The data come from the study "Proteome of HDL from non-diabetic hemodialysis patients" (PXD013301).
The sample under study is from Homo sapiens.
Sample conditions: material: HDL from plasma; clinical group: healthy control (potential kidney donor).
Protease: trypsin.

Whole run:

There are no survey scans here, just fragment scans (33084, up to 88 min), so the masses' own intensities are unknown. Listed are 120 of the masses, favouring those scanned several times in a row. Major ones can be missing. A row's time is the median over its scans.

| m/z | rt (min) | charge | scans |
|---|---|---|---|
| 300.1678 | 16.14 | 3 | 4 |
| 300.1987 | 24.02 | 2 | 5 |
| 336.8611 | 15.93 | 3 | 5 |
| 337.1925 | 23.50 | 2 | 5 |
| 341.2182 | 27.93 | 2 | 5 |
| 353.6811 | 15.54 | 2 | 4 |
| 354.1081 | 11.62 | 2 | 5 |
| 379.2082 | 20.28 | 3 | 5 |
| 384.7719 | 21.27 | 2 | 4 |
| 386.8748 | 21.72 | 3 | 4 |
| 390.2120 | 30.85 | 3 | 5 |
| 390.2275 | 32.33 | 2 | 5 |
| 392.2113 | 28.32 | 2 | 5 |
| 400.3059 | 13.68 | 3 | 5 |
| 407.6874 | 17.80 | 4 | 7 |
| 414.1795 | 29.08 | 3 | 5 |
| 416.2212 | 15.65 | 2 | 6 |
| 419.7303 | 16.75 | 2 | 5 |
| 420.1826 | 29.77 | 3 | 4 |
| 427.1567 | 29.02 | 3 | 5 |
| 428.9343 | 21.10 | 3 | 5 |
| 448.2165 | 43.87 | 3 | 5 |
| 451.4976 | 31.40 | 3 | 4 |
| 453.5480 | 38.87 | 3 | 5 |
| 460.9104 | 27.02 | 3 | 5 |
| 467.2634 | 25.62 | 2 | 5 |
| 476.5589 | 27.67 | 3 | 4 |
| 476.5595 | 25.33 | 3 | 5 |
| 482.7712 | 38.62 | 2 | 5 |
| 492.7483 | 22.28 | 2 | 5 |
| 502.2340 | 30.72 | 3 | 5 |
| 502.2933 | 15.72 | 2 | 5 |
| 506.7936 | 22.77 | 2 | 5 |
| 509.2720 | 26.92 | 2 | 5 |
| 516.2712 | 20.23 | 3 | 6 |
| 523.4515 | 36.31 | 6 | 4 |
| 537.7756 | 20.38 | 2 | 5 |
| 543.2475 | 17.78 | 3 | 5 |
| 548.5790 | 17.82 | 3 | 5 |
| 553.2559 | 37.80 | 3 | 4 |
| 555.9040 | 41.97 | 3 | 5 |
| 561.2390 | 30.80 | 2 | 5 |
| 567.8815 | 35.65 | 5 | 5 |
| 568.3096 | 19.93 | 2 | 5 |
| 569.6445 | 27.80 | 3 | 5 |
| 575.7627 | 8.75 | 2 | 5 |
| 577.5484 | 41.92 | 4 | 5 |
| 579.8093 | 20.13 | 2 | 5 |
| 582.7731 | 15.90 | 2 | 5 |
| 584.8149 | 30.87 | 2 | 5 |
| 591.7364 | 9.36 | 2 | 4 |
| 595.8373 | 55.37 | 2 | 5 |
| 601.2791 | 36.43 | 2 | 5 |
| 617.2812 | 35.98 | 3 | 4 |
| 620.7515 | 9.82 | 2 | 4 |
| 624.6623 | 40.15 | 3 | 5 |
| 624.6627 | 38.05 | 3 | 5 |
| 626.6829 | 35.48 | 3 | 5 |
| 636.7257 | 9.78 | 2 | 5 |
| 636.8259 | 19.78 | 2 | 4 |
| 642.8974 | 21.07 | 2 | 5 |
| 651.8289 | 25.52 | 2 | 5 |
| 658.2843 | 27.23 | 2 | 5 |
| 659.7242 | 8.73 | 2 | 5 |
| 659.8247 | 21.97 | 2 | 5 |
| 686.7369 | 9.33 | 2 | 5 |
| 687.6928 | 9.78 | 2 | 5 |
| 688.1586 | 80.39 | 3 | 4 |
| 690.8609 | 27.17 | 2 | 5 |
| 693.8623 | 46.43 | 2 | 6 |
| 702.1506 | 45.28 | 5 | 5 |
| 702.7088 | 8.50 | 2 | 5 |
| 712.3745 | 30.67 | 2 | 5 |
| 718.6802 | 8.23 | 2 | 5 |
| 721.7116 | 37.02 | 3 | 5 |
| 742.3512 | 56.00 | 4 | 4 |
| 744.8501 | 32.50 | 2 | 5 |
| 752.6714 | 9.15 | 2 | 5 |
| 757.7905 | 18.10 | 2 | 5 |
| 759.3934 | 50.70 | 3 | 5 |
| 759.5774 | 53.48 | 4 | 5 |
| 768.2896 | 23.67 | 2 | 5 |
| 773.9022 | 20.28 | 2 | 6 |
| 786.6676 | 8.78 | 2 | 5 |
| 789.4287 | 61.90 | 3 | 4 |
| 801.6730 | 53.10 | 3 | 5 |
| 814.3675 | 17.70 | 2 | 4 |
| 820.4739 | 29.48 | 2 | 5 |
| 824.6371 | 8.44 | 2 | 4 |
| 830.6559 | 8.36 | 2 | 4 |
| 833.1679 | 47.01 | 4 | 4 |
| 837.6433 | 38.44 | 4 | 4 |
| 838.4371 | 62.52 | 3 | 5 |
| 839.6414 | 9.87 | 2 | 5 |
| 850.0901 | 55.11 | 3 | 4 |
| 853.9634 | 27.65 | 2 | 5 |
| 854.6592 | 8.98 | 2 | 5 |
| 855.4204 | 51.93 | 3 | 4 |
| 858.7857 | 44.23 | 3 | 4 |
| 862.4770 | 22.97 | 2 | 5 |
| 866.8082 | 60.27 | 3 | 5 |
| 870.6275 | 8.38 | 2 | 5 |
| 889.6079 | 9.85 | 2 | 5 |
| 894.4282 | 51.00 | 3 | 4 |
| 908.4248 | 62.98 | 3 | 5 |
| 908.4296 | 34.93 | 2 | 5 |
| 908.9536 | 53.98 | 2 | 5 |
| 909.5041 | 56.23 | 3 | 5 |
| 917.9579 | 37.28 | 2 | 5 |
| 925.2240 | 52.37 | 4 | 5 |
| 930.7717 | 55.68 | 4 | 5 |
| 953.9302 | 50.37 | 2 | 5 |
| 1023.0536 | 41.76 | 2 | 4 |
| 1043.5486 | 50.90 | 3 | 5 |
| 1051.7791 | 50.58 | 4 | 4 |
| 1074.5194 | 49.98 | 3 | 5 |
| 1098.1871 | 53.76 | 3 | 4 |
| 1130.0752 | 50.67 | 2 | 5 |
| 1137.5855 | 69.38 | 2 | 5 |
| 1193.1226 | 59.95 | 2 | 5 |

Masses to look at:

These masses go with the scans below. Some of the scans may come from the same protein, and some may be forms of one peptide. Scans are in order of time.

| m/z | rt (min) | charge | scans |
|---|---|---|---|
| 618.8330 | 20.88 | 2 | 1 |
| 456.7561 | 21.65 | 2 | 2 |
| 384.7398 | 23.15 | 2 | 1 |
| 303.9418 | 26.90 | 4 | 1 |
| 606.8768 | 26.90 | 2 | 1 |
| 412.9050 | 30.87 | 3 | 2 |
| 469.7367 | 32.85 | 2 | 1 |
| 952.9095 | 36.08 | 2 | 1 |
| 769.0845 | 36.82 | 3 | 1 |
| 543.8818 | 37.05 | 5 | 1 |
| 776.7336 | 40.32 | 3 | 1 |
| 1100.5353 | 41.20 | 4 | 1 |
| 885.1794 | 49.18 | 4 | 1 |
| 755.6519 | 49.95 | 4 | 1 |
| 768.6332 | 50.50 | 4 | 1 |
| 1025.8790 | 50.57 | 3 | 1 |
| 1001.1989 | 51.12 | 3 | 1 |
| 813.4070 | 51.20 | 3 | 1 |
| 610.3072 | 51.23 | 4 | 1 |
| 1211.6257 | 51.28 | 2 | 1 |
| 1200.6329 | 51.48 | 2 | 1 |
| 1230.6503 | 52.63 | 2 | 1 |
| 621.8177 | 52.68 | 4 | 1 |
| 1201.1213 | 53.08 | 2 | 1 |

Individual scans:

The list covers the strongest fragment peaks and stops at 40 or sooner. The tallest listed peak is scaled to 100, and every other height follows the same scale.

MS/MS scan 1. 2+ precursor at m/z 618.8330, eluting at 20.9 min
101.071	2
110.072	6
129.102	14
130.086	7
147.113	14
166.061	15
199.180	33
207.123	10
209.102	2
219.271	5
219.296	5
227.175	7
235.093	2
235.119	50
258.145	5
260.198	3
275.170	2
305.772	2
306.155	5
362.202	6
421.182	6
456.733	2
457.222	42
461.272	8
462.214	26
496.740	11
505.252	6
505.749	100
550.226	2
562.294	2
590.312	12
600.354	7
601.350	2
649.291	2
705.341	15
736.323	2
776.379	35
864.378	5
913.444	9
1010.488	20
Labelled peaks:
101.071 imm. Q
110.072 imm. H
129.102 y1-H2O
130.086 y1-NH3
147.113 y1
199.180 a2
207.123 int. PH-CO
209.102 int. HA
227.175 b2
235.119 int. PH
258.145 y2-NH3
275.170 y2
306.155 int. PHA
362.202 y3
421.182 int. PHAN[Deamidated]
457.222 y8²⁺
461.272 y4
496.740 y9-H2O²⁺
505.749 y9²⁺
550.226 int. PHAN[Deamidated]E
562.294 y10²⁺
590.312 y5
649.291 int. PHAN[Deamidated]EV
705.341 y6
913.444 y8
1010.488 y9
Candidate: LLPHAN[Deamidated]EVSQK (confidence 0.99)
Source protein: Apolipoprotein A-IV (APOA4, P06727)

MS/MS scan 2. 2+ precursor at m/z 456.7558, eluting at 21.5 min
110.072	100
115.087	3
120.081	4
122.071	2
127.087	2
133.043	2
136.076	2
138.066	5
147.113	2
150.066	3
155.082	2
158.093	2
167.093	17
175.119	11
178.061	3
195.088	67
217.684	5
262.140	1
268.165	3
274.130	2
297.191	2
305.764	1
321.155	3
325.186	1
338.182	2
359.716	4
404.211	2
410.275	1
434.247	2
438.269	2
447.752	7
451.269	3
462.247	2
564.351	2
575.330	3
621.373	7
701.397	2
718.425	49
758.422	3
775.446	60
Labelled peaks:
110.072 imm. H
127.087 int. GP-CO
136.076 imm. Y
155.082 int. GP
158.093 y1-NH3
167.093 a2
175.119 y1
195.088 b2
268.165 int. PGL
274.130 b3-H2O
321.155 y2-NH3
325.186 int. GPGL
338.182 y2
359.716 y6²⁺
447.752 precursor-H2O²⁺
451.269 y3
462.247 b5
564.351 y4
575.330 b6
621.373 y5
701.397 y6-NH3
718.425 y6
758.422 y7-NH3
775.446 y7
Candidate: HGPGLIYR (confidence 0.99)
Source protein: Alpha-2-HS-glycoprotein (AHSG, P02765)

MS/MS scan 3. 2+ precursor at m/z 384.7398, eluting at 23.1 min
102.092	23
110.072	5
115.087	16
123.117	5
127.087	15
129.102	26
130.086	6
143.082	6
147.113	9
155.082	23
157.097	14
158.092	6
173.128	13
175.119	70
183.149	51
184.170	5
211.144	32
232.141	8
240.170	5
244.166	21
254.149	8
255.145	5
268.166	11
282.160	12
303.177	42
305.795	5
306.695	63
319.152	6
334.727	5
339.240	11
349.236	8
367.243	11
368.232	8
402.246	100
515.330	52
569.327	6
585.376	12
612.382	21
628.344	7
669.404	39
Labelled peaks:
127.087 int. GP-CO
129.102 a2
155.082 int. GP
157.097 b2
158.092 y1-NH3
175.119 y1
183.149 int. PL-CO
211.144 int. PL
232.141 y2
254.149 b3
268.166 int. GPL
303.177 y3
306.695 y6²⁺
402.246 y4
515.330 y5
612.382 y6
669.404 y7
Candidate: VGPLVAGR (confidence 0.99)
Source protein: Platelet glycoprotein Ib alpha chain (GP1BA, P07359)

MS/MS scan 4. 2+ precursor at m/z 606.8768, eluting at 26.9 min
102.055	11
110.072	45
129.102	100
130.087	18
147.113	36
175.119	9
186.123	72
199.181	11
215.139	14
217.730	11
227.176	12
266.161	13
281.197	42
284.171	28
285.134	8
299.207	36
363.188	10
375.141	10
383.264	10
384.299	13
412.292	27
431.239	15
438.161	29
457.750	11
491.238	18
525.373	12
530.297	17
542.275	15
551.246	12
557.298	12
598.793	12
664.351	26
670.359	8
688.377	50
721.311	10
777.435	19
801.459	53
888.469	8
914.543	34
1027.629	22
Labelled peaks:
110.072 imm. H
129.102 y1-H2O
130.087 y1-NH3
147.113 y1
186.123 b2
199.181 int. LL-CO
227.176 int. LL
266.161 y2-H2O
281.197 b3-H2O
284.171 y2
285.134 int. FH
299.207 b3
384.299 a4
412.292 b4
431.239 y3
525.373 b5
688.377 y6
801.459 y7
914.543 y8
1027.629 y9
Candidate: GKLLIGTVFHK (confidence 0.50); alternatively GKILIGTVFHK (confidence 0.50)
The I/L forms fit the peaks equally well.
Source protein: Serum paraoxonase/arylesterase 1 (PON1, P27169) (or a close relative)

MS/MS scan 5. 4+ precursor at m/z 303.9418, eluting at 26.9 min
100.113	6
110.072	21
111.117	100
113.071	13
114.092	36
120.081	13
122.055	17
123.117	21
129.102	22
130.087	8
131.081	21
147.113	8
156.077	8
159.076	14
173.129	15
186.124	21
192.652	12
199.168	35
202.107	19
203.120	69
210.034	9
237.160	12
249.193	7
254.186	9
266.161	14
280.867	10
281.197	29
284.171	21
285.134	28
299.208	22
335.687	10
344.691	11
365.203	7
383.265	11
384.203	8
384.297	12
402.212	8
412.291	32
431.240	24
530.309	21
Labelled peaks:
110.072 imm. H
120.081 imm. F
129.102 y1-H2O
130.087 y1-NH3
147.113 y1
186.124 b2
254.186 b5-H2O²⁺
266.161 y2-H2O
281.197 b3-H2O
284.171 y2
299.208 b3
335.687 y6-H2O²⁺
344.691 y6²⁺
384.203 int. VFH
384.297 a4
412.291 b4
431.240 y3
530.309 y4
Candidate: GKLLIGTVFHK (confidence 0.50); alternatively GKILIGTVFHK (confidence 0.50)
The I/L forms fit the peaks equally well.
Source protein: Serum paraoxonase/arylesterase 1 (PON1, P27169) (or a close relative)

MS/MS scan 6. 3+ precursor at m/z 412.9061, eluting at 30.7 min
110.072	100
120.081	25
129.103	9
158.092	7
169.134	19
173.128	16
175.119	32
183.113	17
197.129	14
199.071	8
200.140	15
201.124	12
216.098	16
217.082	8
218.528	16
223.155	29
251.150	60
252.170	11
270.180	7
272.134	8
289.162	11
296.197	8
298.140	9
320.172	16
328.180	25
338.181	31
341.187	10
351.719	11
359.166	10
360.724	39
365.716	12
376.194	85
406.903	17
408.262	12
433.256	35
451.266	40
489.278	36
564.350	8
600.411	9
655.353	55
Labelled peaks:
110.072 imm. H
158.092 y1-NH3
169.134 int. LT[Dehydrated]-CO
173.128 int. LS-CO
175.119 y1
183.113 int. LS-H2O
197.129 int. LT[Dehydrated]
201.124 int. LS
223.155 a2
251.150 b2
272.134 y2-NH3
289.162 y2
320.172 b3-H2O
328.180 y6-H2O²⁺
338.181 b3
359.166 y3-NH3
365.716 b7-H2O²⁺
376.194 y3
406.903 precursor-H2O³⁺
433.256 b4-H2O
451.266 b4
489.278 y4
564.350 b5
655.353 y6-H2O
Candidate: HLSLLT[Dehydrated]TLSNR (confidence 0.45); alternatively HLSLLTT[Dehydrated]LSNR (confidence 0.45)
Same sequence; the site is what is uncertain.
Source protein: Vitamin D-binding protein (GC, P02774)

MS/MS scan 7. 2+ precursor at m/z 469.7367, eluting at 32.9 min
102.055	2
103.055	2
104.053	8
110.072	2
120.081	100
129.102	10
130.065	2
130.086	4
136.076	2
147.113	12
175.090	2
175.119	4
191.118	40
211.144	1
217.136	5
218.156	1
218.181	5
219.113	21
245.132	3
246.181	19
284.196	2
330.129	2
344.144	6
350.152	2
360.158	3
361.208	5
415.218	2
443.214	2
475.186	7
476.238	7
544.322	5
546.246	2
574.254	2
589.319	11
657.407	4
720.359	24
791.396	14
Labelled peaks:
104.053 imm. M
120.081 imm. F
129.102 y1-H2O
130.086 y1-NH3
147.113 y1
191.118 a2
217.136 int. ML-CO
219.113 b2
245.132 int. ML
246.181 y2
330.129 int. DDV
344.144 int. LDD
350.152 b3
360.158 int. MLD
361.208 y3
443.214 int. LDDV
475.186 int. MLDD
476.238 y4
589.319 y5
720.359 y6
791.396 y7
Candidate: FAMLDDVK (confidence 0.99)
Source protein: Angiopoietin-related protein 3 (ANGPTL3, Q9Y5C1)

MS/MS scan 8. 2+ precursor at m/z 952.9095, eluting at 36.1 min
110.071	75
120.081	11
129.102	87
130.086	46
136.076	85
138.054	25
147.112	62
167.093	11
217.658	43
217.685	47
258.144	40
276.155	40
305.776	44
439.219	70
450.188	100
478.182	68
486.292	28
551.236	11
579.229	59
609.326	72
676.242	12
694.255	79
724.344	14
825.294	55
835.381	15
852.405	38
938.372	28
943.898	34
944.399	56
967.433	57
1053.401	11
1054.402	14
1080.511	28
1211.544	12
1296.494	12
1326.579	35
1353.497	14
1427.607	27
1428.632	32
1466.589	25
Labelled peaks:
110.071 imm. H
129.102 y1-H2O
130.086 y1-NH3
136.076 imm. Y
147.112 y1
258.144 y2-H2O
276.155 y2
439.219 y3
450.188 a4
478.182 b4
551.236 a5
579.229 b5
609.326 y5
676.242 b6-H2O
694.255 b6
724.344 y6
825.294 b7
835.381 y7-NH3
852.405 y7
938.372 b8
943.898 precursor-H2O²⁺
944.399 precursor-NH3²⁺
967.433 y8
1053.401 b9
1054.402 b9 isotope
1080.511 y9
1211.544 y10
1296.494 b11
1326.579 y11
1353.497 b12
1466.589 b13
Candidate: WN[Ammonia-loss]GHTDMIDQDGLYEK (confidence 0.70); alternatively anything else (confidence 0.30)
Source protein: Prenylcysteine oxidase 1 (PCYOX1, Q9UHG3), if the peptide is right

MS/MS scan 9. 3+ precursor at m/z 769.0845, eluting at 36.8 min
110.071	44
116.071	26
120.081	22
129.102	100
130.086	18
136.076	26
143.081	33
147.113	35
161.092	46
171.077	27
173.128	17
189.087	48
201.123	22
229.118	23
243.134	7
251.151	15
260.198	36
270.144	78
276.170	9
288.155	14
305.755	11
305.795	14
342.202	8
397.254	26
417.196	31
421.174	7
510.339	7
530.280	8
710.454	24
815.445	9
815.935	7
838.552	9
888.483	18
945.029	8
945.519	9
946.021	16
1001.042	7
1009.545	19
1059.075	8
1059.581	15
Labelled peaks:
110.071 imm. H
120.081 imm. F
129.102 y1-H2O
130.086 y1-NH3
147.113 y1
161.092 a2
171.077 b2-H2O
173.128 int. TV-CO
189.087 b2
201.123 int. TV
229.118 int. VE
243.134 int. EL
251.151 int. LH
260.198 y2
270.144 b3-H2O
276.170 int. FK
288.155 b3
342.202 int. VEL
397.254 y3
417.196 b4
510.339 y4
530.280 b5
710.454 y6
838.552 y7
888.483 y14²⁺
945.029 y15²⁺
1001.042 y16-NH3²⁺
1009.545 y16²⁺
1059.075 y17²⁺
1059.581 y17²⁺ isotope
Candidate: STVELFKFQEEEKSLLHLK (confidence 0.99)
Source protein: Serum paraoxonase/arylesterase 1 (PON1, P27169)

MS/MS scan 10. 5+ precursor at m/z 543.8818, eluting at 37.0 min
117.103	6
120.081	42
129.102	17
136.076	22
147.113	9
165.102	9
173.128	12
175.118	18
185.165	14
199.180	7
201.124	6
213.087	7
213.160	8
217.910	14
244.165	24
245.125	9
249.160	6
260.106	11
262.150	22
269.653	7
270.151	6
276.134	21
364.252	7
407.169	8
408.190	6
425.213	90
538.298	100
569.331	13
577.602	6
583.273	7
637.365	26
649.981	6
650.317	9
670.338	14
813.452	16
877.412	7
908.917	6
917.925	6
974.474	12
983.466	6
Labelled peaks:
120.081 imm. F
136.076 imm. Y
173.128 int. SL-CO
175.118 y1
185.165 int. LV-CO
201.124 int. SL
213.160 int. LV
245.125 y2-NH3
260.106 b2
262.150 y2
269.653 y4²⁺
408.190 y3-NH3
425.213 y3
538.298 y4
637.365 y5
974.474 b17-H2O²⁺
983.466 b17²⁺
Candidate: VC[Carbamidomethyl]KEFSHLGKEDFTSLSLVLYSR (confidence 0.90)
Source protein: Vitamin D-binding protein (GC, P02774)

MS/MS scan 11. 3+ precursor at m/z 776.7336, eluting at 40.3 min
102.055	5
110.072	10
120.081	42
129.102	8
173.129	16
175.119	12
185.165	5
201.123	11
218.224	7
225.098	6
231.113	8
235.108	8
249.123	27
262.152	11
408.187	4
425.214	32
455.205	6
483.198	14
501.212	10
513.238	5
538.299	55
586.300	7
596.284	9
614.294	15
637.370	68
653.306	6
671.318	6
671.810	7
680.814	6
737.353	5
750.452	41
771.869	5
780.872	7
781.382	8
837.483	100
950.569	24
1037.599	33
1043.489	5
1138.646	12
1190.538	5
Against scan 10, this peptide measures about 387.19 Da lighter. Shared peaks include that scan's y1, y2, y3, y4 and y5.
Labelled peaks:
102.055 a1
110.072 imm. H
120.081 imm. F
173.129 int. SL-CO
175.119 y1
201.123 int. SL
225.098 int. SH
235.108 int. FS
249.123 a2
262.152 y2
408.187 y3-NH3
425.214 y3
483.198 b4-H2O
501.212 b4
513.238 b9-H2O²⁺
538.299 y4
586.300 a5
596.284 b5-H2O
614.294 b5
637.370 y5
653.306 b6-H2O
671.318 b6
680.814 b12-H2O²⁺
737.353 b13-H2O²⁺
750.452 y6
780.872 b14-H2O²⁺
837.483 y7
950.569 y8
1037.599 y9
1043.489 b9
1138.646 y10
1190.538 b10
Candidate: EFSHLGKEDFTSLSLVLYSR (confidence 0.99)
Source protein: Vitamin D-binding protein (GC, P02774)

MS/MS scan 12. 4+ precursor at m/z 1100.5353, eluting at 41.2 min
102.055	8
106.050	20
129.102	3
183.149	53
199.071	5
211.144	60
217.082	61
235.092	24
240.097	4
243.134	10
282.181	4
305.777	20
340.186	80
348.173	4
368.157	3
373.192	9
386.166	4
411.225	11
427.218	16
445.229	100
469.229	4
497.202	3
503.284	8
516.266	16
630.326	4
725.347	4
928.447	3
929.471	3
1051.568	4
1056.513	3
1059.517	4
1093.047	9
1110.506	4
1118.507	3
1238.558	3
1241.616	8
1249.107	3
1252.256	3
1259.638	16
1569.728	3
Labelled peaks:
102.055 a1
106.050 y1
183.149 int. LP-CO
211.144 int. LP
217.082 y2-H2O
235.092 y2
243.134 int. EL
282.181 int. LAP
340.186 int. LPE
348.173 y3
368.157 int. EQQ-H2O
386.166 int. EQQ
411.225 int. APLE
427.218 y4-H2O
445.229 y4
469.229 int. PELE
516.266 y5
630.326 b11²⁺
725.347 int. PELEQQ
928.447 b8-H2O
1056.513 b18²⁺
1059.517 b9
1241.616 b11-H2O
1249.107 b21²⁺
1259.638 b11
1569.728 b26²⁺
Candidate: EKESQDKTLSLPELEQQQEQQQEQQQEQVQM[Oxidation]LAPLES at M+1 (confidence 0.85); alternatively anything else (confidence 0.15)
Source protein: Apolipoprotein A-IV (APOA4, P06727)

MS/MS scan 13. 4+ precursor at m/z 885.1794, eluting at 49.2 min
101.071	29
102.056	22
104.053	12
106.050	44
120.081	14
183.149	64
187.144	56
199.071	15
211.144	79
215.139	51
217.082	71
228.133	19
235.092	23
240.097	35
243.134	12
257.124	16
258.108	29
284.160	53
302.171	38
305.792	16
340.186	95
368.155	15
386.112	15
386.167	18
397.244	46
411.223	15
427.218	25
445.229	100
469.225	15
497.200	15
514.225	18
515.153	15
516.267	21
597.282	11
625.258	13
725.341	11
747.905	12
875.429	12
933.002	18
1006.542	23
Labelled peaks:
101.071 imm. Q
102.056 imm. E
104.053 imm. M
106.050 y1
183.149 int. LP-CO
187.144 a2
211.144 int. LP
215.139 b2
217.082 y2-H2O
228.133 int. QV
235.092 y2
240.097 int. EQ-H2O
243.134 int. EL
257.124 int. QQ
258.108 int. EQ
284.160 b3-H2O
302.171 b3
340.186 int. LPE
368.155 int. EQQ-H2O
386.167 int. EQQ
397.244 b4-H2O
411.223 int. APLE
427.218 y4-H2O
445.229 y4
514.225 int. EQQQ
516.267 y5
Candidate: TLSLPELEQQQEQQQEQQQEQVQMLAPLES (confidence 0.60); alternatively anything else (confidence 0.40)
Source protein: Apolipoprotein A-IV (APOA4, P06727), if the peptide is right

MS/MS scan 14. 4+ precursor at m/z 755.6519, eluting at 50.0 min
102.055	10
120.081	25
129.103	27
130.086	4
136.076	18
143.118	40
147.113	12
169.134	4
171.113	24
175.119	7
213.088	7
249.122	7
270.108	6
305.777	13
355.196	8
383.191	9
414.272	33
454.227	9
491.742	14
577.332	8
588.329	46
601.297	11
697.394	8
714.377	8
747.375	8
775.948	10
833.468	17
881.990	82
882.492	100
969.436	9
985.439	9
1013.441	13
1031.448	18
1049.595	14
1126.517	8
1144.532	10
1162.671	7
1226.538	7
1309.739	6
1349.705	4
Labelled peaks:
102.055 imm. E
120.081 imm. F
129.103 y1-H2O
130.086 y1-NH3
136.076 imm. Y
143.118 a2
147.113 y1
171.113 b2
213.088 int. PN[Deamidated]
270.108 int. PN[Deamidated]G
383.191 b4-H2O
414.272 y4
454.227 int. PN[Deamidated]GLA
577.332 y5
588.329 y17³⁺
601.297 int. PN[Deamidated]GLAF
775.948 y15²⁺
833.468 y16²⁺
881.990 y17²⁺
882.492 y17²⁺ isotope
1013.441 b10-H2O
1031.448 b10
1049.595 y10
1126.517 b11-H2O
1144.532 b11
1162.671 y11
1309.739 y12
Candidate: GIETGSEDLEILPN[Deamidated]GLAFISSGLKYPGIK (confidence 0.90)
Source protein: Serum paraoxonase/arylesterase 1 (PON1, P27169)

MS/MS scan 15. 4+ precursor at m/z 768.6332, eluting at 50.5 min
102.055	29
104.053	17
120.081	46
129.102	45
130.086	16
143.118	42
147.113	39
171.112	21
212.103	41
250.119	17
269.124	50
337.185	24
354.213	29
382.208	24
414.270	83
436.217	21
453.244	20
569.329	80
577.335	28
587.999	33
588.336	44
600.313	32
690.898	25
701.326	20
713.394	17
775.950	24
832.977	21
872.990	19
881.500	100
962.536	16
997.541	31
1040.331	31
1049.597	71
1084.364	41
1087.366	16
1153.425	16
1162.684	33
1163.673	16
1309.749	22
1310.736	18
Labelled peaks:
102.055 imm. E
120.081 imm. F
129.102 y1-H2O
130.086 y1-NH3
143.118 a2
147.113 y1
171.112 b2
212.103 int. PN
269.124 int. PNG
382.208 int. LPNG
414.270 y4
453.244 int. PNGLA
577.335 y5
587.999 y17³⁺
588.336 y17³⁺ isotope
600.313 int. PNGLAF
690.898 y13²⁺
775.950 y15²⁺
832.977 y16²⁺
872.990 y17-NH3²⁺
881.500 y17²⁺
1049.597 y10
1084.364 b10
1162.684 y11
1309.749 y12
Candidate: GIETGSEDLEILPNGLAFISSGLKYPGIK + an iron(III) ion in place of three protons (+52.911 Da) (site open) (confidence 0.40); alternatively anything else (confidence 0.60)
Source protein: Serum paraoxonase/arylesterase 1 (PON1, P27169), if the peptide is right

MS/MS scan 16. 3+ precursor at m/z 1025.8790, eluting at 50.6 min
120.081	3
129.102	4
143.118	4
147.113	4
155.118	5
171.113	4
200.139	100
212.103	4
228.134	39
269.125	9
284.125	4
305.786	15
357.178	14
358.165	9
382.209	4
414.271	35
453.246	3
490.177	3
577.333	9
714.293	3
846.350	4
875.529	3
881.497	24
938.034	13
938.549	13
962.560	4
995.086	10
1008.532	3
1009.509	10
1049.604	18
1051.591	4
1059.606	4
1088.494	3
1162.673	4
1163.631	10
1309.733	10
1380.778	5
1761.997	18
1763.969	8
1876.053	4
Compared with scan 14, this peptide measures about 56.04 Da heavier. Shared peaks include that scan's y1, y4, y5, y10, y11 and y12.
Labelled peaks:
120.081 imm. F
129.102 y1-H2O
143.118 int. GL-CO
147.113 y1
171.113 int. GL
200.139 a2
212.103 int. PN
228.134 b2
269.125 int. PNG
357.178 b3
382.209 int. LPNG
414.271 y4
453.246 int. PNGLA
577.333 y5
846.350 b8
875.529 y8
881.497 y17²⁺
938.034 y18²⁺
962.560 y9
1049.604 y10
1088.494 b10
1162.673 y11
1309.733 y12
1380.778 y13
1761.997 y17
Candidate: [Carbamidomethyl]-GIETGSEDLEILPNGLAFISSGLKYPGIK (confidence 0.70); alternatively anything else (confidence 0.30)
Source protein: Serum paraoxonase/arylesterase 1 (PON1, P27169), if the peptide is right

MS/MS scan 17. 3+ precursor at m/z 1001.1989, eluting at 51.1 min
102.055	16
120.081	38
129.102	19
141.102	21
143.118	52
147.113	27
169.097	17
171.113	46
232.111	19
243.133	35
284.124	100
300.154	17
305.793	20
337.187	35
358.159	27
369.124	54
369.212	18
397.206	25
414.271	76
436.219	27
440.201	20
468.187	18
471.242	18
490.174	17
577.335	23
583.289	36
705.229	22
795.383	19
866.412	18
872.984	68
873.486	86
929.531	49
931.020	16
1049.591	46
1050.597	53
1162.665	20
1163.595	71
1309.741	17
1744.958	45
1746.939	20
Labelled peaks:
102.055 imm. E
120.081 imm. F
129.102 y1-H2O
143.118 a2
147.113 y1
171.113 b2
243.133 int. IE
300.154 b3
358.159 int. EDL
414.271 y4
436.219 int. PN[Ammonia-loss]GLA
471.242 int. DLEI
577.335 y5
583.289 int. PN[Ammonia-loss]GLAF
872.984 y17²⁺
873.486 y17²⁺ isotope
929.531 y18²⁺
1049.591 y10
1050.597 y20²⁺
1162.665 y11
1309.741 y12
1744.958 y17
Candidate: GIETGSEDLEILPN[Ammonia-loss]GLAFISSGLKYPGIK (confidence 0.35); alternatively anything else (confidence 0.65)
Source protein: Serum paraoxonase/arylesterase 1 (PON1, P27169), if the peptide is right

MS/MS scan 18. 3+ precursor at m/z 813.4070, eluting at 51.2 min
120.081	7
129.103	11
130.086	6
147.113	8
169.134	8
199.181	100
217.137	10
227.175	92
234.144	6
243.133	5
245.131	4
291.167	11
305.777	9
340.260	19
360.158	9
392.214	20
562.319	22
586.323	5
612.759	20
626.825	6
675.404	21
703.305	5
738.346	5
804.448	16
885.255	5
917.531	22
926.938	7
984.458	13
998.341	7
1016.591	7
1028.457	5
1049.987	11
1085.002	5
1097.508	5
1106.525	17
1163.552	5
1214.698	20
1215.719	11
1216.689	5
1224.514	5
Labelled peaks:
129.103 y1-H2O
130.086 y1-NH3
147.113 y1
199.181 a2
217.137 int. LM-CO
227.175 b2
234.144 y2
243.133 int. LE
245.131 int. LM
291.167 y3
340.260 b3
360.158 int. LMD
392.214 y4
562.319 y6
586.323 b5
675.404 y7
804.448 y8
917.531 y9
926.938 y17²⁺
984.458 y18²⁺
1016.591 y10
1049.987 y19²⁺
1097.508 y20-H2O²⁺
1106.525 y20²⁺
1214.698 y12
1224.514 b10
Candidate: ILLMDLNEEDPTVLELGITGSK, carrying a calcium ion in place of two protons (+37.947 Da) at an undetermined site (confidence 0.90)
Source protein: Serum paraoxonase/arylesterase 1 (PON1, P27169)

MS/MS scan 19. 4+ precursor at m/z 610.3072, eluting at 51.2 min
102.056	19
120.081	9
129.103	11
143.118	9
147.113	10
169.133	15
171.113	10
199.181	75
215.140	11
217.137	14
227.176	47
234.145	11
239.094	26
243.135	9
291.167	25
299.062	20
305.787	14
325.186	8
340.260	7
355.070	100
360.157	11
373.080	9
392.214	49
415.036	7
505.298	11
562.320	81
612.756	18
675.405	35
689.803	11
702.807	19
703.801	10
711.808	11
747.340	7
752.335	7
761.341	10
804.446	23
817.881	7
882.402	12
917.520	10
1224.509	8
Same neutral mass as scan 18, at another charge and at about the same time. A modification may sit on another residue here, which would move the fragments between the two sites. The peaks in common include that scan's b10, y1, y2, y3, y4, y6, y7 and y8.
Labelled peaks:
102.056 imm. E
129.103 y1-H2O
143.118 int. LG-CO
147.113 y1
171.113 int. LG
199.181 a2
215.140 int. IT
227.176 b2
234.145 y2
243.135 int. LE
291.167 y3
340.260 b3
360.157 int. LMD
392.214 y4
505.298 y5
562.320 y6
675.405 y7
804.446 y8
1224.509 b10
Candidate: ILLMDLNEEDPTVLELGITGSK plus a calcium ion in place of two protons (+37.947 Da), site not determined (confidence 0.90)
Source protein: Serum paraoxonase/arylesterase 1 (PON1, P27169)

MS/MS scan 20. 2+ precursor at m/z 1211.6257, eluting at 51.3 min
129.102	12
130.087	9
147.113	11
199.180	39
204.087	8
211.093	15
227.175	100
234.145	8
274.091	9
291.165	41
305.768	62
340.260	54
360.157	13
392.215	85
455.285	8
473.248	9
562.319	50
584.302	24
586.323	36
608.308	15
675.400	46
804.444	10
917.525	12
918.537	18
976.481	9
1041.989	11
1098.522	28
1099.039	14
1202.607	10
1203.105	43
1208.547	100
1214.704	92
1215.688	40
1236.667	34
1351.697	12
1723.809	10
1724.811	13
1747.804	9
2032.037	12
Relative to scan 18, the neutral mass is about 15.96 Da lighter. Recurring here: that scan's y2, y3, y4, y6, y7, y8, y9 and y12. Moved by the same mass, divided by the ion's charge: that scan's b10 to 1208.547, y18²⁺ to 976.481, y19²⁺ to 1041.989, y20²⁺ to 1098.522.
Labelled peaks:
129.102 y1-H2O
130.087 y1-NH3
147.113 y1
199.180 a2
227.175 b2
234.145 y2
291.165 y3
340.260 b3
360.157 int. LMD
392.215 y4
455.285 int. VLEL
562.319 y6
586.323 b5
675.400 y7
804.444 y8
917.525 y9
976.481 y18²⁺
1041.989 y19²⁺
1098.522 y20²⁺
1202.607 precursor-H2O²⁺
1203.105 precursor-NH3²⁺
1208.547 b10
1214.704 y12
1351.697 y13
1723.809 y16
1724.811 y16 isotope
Candidate: ILLMDLNEEDPTVLELGITGSK, carrying a sodium ion in place of a proton (+21.982 Da) at an undetermined site (confidence 0.90)
Source protein: Serum paraoxonase/arylesterase 1 (PON1, P27169)

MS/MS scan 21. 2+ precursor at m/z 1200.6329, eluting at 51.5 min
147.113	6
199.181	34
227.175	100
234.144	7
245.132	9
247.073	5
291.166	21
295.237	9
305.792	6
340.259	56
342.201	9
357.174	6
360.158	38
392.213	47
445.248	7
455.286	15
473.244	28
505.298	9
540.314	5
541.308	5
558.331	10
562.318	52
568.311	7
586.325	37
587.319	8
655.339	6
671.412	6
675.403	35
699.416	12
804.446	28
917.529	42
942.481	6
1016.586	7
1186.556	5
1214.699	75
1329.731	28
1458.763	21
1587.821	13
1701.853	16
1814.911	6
Relative to scan 20, the neutral mass is about 21.99 Da lighter. Recurring here: that scan's y2, y3, y4, y6, y7, y8, y9 and y12. Moved by the same mass: scan 20's b10 to 1186.556, y13 to 1329.731, y16 to 1701.853.
Labelled peaks:
147.113 y1
199.181 a2
227.175 b2
234.144 y2
245.132 int. LM
247.073 int. MD
291.166 y3
340.259 b3
342.201 int. VLE
357.174 int. LNE
360.158 int. LMD
392.213 y4
455.286 int. VLEL
473.244 int. LLMD
505.298 y5
558.331 a5
562.318 y6
568.311 b5-H2O
586.325 b5
671.412 a6
675.403 y7
699.416 b6
804.446 y8
917.529 y9
1186.556 b10
1214.699 y12
1329.731 y13
1458.763 y14
1587.821 y15
1701.853 y16
Candidate: ILLMDLNEEDPTVLELGITGSK (confidence 0.99)
Source protein: Serum paraoxonase/arylesterase 1 (PON1, P27169)

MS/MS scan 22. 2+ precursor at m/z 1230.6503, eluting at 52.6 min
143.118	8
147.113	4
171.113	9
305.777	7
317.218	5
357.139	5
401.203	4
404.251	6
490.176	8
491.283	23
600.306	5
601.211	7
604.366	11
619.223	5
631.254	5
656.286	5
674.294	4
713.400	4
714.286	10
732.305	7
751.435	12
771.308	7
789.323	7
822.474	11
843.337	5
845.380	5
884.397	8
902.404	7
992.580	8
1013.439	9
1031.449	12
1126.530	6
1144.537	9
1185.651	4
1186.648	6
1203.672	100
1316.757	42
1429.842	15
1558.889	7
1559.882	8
Relative to scan 14, this peptide measures about 559.29 Da lighter. The peaks in common include scan 14's b2, b10, b11 and y1.
Labelled peaks:
143.118 a2
147.113 y1
171.113 b2
317.218 y3
401.203 b4
404.251 y4
491.283 y5
604.366 y6
656.286 b7-H2O
674.294 b7
751.435 y7
771.308 b8-H2O
789.323 b8
822.474 y8
884.397 b9-H2O
902.404 b9
992.580 y10
1013.439 b10-H2O
1031.449 b10
1126.530 b11-H2O
1144.537 b11
1186.648 y12-NH3
1203.672 y12
1316.757 y13
1429.842 y14
1558.889 y15
1559.882 y15 isotope
Candidate: GIETGSEDLEILPNGLAFISSGLK (confidence 0.99)
Source protein: Serum paraoxonase/arylesterase 1 (PON1, P27169)

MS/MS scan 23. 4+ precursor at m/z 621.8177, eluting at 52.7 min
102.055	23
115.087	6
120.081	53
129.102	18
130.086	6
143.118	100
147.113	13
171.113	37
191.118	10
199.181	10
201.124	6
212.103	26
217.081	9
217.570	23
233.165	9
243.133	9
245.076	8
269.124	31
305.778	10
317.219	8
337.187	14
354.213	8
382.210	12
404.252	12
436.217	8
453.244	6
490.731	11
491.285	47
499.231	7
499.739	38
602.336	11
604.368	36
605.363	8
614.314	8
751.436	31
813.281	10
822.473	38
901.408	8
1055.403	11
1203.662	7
Labelled peaks:
102.055 imm. E
120.081 imm. F
129.102 y1-H2O
130.086 y1-NH3
143.118 a2
147.113 y1
171.113 b2
201.124 int. IS
212.103 int. PN
243.133 int. IE
269.124 int. PNG
317.219 y3
382.210 int. LPNG
404.252 y4
453.244 int. PNGLA
491.285 y5
602.336 y12²⁺
604.368 y6
751.436 y7
813.281 b8
822.473 y8
1055.403 b10
1203.662 y12
Candidate: GIETGSEDLEILPNGLAFISSGLK plus an aluminium ion in place of three protons (+23.958 Da), site not determined (confidence 0.40); alternatively anything else (confidence 0.60)
Source protein: Serum paraoxonase/arylesterase 1 (PON1, P27169), if the peptide is right

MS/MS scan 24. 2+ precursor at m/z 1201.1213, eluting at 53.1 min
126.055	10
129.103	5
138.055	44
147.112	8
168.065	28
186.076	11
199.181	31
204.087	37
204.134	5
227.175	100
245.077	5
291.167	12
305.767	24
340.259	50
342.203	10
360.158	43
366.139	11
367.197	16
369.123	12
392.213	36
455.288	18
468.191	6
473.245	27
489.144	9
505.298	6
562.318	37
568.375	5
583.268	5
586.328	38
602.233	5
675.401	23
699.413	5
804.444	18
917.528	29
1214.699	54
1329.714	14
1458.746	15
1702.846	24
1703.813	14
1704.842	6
Against scan 21, this peptide measures about 0.98 Da heavier. Recurring here: that scan's y4, y5, y6, y7, y8, y9, y12 and y13. Shifted by that mass: that scan's y16 to 1702.846.
Labelled peaks:
129.103 y1-H2O
147.112 y1
199.181 a2
227.175 b2
245.077 int. N[Deamidated]E
291.167 y3
340.259 b3
342.203 int. VLE
360.158 int. LMD
392.213 y4
455.288 int. VLEL
473.245 int. LLMD
489.144 int. N[Deamidated]EED
505.298 y5
562.318 y6
586.328 b5
675.401 y7
699.413 b6
804.444 y8
917.528 y9
1214.699 y12
1329.714 y13
1702.846 y16
Candidate: ILLMDLN[Deamidated]EEDPTVLELGITGSK (confidence 0.95)
Source protein: Serum paraoxonase/arylesterase 1 (PON1, P27169)

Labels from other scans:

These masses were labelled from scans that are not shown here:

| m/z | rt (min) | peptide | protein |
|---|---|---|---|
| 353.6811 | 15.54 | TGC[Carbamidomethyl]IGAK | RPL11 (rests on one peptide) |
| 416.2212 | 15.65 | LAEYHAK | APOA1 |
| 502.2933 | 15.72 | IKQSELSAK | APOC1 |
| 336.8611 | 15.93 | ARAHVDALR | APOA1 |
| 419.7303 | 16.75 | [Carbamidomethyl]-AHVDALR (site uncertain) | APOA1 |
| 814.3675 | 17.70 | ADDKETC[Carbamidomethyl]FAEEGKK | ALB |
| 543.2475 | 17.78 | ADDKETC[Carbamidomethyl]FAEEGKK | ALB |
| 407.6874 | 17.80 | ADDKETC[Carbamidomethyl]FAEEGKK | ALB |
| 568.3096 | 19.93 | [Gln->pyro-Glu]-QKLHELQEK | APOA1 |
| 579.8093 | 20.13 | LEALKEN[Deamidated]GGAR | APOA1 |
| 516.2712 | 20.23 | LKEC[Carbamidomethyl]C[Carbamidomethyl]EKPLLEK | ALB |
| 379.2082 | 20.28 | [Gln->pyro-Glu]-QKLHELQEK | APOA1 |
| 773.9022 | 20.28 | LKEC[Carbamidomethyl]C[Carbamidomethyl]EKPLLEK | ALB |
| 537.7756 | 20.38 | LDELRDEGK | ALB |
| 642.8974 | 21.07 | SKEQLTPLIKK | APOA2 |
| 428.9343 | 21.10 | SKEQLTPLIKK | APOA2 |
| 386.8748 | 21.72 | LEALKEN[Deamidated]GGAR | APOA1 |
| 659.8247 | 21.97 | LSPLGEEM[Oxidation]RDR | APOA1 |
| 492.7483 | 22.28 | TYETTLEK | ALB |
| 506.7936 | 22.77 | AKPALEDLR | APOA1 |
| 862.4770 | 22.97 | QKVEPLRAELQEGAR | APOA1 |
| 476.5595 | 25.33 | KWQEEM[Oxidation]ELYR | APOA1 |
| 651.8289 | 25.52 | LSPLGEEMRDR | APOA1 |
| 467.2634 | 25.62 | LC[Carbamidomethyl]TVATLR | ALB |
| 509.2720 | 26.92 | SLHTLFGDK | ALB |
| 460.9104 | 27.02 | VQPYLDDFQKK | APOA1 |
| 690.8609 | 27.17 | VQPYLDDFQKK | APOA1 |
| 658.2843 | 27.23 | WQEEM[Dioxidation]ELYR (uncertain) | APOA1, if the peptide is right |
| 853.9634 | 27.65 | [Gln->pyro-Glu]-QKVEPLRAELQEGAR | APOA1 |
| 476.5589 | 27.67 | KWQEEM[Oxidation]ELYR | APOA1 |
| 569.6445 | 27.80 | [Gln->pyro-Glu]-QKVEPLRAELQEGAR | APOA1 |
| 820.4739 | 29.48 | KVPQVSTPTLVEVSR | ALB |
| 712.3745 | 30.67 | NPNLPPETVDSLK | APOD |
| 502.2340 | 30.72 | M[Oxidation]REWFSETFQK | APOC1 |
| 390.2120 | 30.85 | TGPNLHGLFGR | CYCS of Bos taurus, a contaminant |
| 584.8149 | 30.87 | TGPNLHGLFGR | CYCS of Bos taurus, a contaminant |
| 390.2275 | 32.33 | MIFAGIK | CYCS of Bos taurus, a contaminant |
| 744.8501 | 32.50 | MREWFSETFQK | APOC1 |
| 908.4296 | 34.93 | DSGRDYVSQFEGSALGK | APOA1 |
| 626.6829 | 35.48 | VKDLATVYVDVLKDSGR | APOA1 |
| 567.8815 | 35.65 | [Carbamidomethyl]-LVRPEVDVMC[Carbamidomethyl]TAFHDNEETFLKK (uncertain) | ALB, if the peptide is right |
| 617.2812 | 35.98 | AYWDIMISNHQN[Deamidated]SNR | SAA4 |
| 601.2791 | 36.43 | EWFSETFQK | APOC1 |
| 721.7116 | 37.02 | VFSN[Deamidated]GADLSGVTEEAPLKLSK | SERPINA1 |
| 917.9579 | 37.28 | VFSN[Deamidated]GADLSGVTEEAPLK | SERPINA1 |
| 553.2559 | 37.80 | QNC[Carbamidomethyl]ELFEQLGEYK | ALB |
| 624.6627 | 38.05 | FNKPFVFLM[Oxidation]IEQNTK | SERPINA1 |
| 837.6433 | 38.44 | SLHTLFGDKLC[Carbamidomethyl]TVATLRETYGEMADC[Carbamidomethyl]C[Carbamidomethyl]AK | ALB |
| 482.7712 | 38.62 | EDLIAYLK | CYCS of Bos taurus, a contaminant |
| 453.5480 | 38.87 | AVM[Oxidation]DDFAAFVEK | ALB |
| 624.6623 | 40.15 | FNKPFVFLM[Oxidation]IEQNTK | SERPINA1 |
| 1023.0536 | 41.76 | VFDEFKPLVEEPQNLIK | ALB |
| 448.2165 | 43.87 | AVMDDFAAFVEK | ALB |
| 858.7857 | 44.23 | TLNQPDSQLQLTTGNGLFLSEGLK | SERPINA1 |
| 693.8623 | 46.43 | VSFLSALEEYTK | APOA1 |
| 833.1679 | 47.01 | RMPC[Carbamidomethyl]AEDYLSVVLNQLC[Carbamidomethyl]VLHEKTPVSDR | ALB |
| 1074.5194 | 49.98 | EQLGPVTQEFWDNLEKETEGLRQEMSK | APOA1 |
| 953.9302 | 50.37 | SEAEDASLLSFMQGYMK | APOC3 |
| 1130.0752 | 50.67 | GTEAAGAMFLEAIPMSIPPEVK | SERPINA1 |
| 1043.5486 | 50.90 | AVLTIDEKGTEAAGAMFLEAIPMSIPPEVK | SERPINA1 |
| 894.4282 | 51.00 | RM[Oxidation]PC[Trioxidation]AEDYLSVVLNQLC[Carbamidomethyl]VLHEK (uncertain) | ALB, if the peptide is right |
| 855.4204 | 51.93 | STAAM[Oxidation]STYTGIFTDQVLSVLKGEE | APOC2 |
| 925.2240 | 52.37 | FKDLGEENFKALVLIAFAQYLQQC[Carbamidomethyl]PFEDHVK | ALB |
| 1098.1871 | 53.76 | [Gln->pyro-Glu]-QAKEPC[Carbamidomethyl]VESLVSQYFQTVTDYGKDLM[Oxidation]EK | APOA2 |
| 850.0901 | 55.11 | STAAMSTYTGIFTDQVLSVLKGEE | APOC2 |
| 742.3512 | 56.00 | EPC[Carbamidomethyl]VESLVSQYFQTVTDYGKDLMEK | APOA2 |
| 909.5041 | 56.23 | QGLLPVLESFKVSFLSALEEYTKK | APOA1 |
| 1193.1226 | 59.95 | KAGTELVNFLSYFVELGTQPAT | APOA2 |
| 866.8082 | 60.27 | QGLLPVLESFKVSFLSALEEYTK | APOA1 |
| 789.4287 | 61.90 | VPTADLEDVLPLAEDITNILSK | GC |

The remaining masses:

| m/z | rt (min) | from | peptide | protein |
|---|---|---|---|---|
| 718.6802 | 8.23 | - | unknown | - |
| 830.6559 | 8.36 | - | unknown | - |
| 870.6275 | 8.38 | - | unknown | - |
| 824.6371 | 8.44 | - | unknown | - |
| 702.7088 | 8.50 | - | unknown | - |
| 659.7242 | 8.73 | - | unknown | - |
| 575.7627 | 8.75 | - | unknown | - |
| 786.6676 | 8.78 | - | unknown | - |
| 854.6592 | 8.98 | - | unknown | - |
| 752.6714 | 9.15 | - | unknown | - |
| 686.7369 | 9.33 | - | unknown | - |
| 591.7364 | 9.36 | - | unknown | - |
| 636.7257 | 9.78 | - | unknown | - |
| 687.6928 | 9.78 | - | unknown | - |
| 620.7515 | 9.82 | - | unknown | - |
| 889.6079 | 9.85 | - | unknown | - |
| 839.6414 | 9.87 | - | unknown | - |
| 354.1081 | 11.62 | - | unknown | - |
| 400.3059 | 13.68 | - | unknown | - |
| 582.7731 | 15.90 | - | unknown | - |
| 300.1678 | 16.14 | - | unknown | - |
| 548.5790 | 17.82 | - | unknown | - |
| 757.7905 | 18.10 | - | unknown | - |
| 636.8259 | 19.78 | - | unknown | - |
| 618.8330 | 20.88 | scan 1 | LLPHAN[Deamidated]EVSQK | APOA4 |
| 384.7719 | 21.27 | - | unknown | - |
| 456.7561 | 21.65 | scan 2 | HGPGLIYR | AHSG |
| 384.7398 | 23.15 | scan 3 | VGPLVAGR | GP1BA |
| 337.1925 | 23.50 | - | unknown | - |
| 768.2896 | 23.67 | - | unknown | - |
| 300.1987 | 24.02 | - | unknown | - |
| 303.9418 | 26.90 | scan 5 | GKLLIGTVFHK (I or L uncertain) | PON1 (or a close relative) |
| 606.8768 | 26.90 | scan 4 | GKLLIGTVFHK (I or L uncertain) | PON1 (or a close relative) |
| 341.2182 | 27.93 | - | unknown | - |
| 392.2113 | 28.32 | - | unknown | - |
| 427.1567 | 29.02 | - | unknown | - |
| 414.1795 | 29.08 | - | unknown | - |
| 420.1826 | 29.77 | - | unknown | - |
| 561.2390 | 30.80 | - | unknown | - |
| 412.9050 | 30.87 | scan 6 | HLSLLT[Dehydrated]TLSNR (site uncertain) | GC |
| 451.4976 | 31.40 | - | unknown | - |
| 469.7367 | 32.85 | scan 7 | FAMLDDVK | ANGPTL3 |
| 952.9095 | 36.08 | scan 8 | WN[Ammonia-loss]GHTDMIDQDGLYEK (uncertain) | PCYOX1, if the peptide is right |
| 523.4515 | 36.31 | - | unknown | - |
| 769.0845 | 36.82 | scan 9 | STVELFKFQEEEKSLLHLK | PON1 |
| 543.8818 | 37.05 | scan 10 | VC[Carbamidomethyl]KEFSHLGKEDFTSLSLVLYSR | GC |
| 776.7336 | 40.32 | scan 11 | EFSHLGKEDFTSLSLVLYSR | GC |
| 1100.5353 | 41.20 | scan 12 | EKESQDKTLSLPELEQQQEQQQEQQQEQVQM[Oxidation]LAPLES at M+1 | APOA4 |
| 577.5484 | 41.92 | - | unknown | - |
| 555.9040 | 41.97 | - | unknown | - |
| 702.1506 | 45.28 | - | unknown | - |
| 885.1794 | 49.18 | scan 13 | TLSLPELEQQQEQQQEQQQEQVQMLAPLES (uncertain) | APOA4, if the peptide is right |
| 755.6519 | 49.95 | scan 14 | GIETGSEDLEILPN[Deamidated]GLAFISSGLKYPGIK | PON1 |
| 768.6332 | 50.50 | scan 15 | GIETGSEDLEILPNGLAFISSGLKYPGIK + an iron(III) ion in place of three protons (+52.911 Da) (site open) (only a guess) | PON1, if the peptide is right |
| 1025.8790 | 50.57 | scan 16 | [Carbamidomethyl]-GIETGSEDLEILPNGLAFISSGLKYPGIK (uncertain) | PON1, if the peptide is right |
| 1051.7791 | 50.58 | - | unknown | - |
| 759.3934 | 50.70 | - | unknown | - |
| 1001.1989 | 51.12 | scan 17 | GIETGSEDLEILPN[Ammonia-loss]GLAFISSGLKYPGIK (only a guess) | PON1, if the peptide is right |
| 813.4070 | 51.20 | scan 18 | ILLMDLNEEDPTVLELGITGSK with a calcium ion in place of two protons (+37.947 Da); the site is not settled | PON1 |
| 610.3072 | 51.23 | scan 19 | ILLMDLNEEDPTVLELGITGSK + a calcium ion in place of two protons (+37.947 Da) (site open) | PON1 |
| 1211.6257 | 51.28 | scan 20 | ILLMDLNEEDPTVLELGITGSK with a sodium ion in place of a proton (+21.982 Da); the site is not settled | PON1 |
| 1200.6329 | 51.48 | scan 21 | ILLMDLNEEDPTVLELGITGSK | PON1 |
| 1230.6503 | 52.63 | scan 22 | GIETGSEDLEILPNGLAFISSGLK | PON1 |
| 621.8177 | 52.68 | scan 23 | GIETGSEDLEILPNGLAFISSGLK + an aluminium ion in place of three protons (+23.958 Da) (site open) (only a guess) | PON1, if the peptide is right |
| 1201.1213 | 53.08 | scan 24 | ILLMDLN[Deamidated]EEDPTVLELGITGSK | PON1 |
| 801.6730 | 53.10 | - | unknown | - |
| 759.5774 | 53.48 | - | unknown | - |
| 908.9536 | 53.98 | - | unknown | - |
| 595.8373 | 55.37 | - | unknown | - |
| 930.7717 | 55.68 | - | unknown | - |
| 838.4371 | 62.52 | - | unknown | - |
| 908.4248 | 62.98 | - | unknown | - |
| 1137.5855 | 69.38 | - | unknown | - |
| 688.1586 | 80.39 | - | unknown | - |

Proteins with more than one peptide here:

- Scans 1 and 12: 2 peptides of Apolipoprotein A-IV (APOA4, P06727). These scans cover residues 113-123 and 360-396 of its 396 residues. Scan 13 may belong here too.
- Scans 4, 5, 9, 14, 18, 19, 20, 21, 22 and 24: 5 peptides of Serum paraoxonase/arylesterase 1 (PON1, P27169). These scans cover residues 47-75, 85-106, 139-157 and 339-349 of its 355 residues. 1 of the peptides could also come from a close relative. Scans 15, 16, 17 and 23 may belong here too.
- Scans 6, 10 and 11: 3 peptides of Vitamin D-binding protein (GC, P02774). These scans cover residues 28-50 and 208-218 of its 474 residues.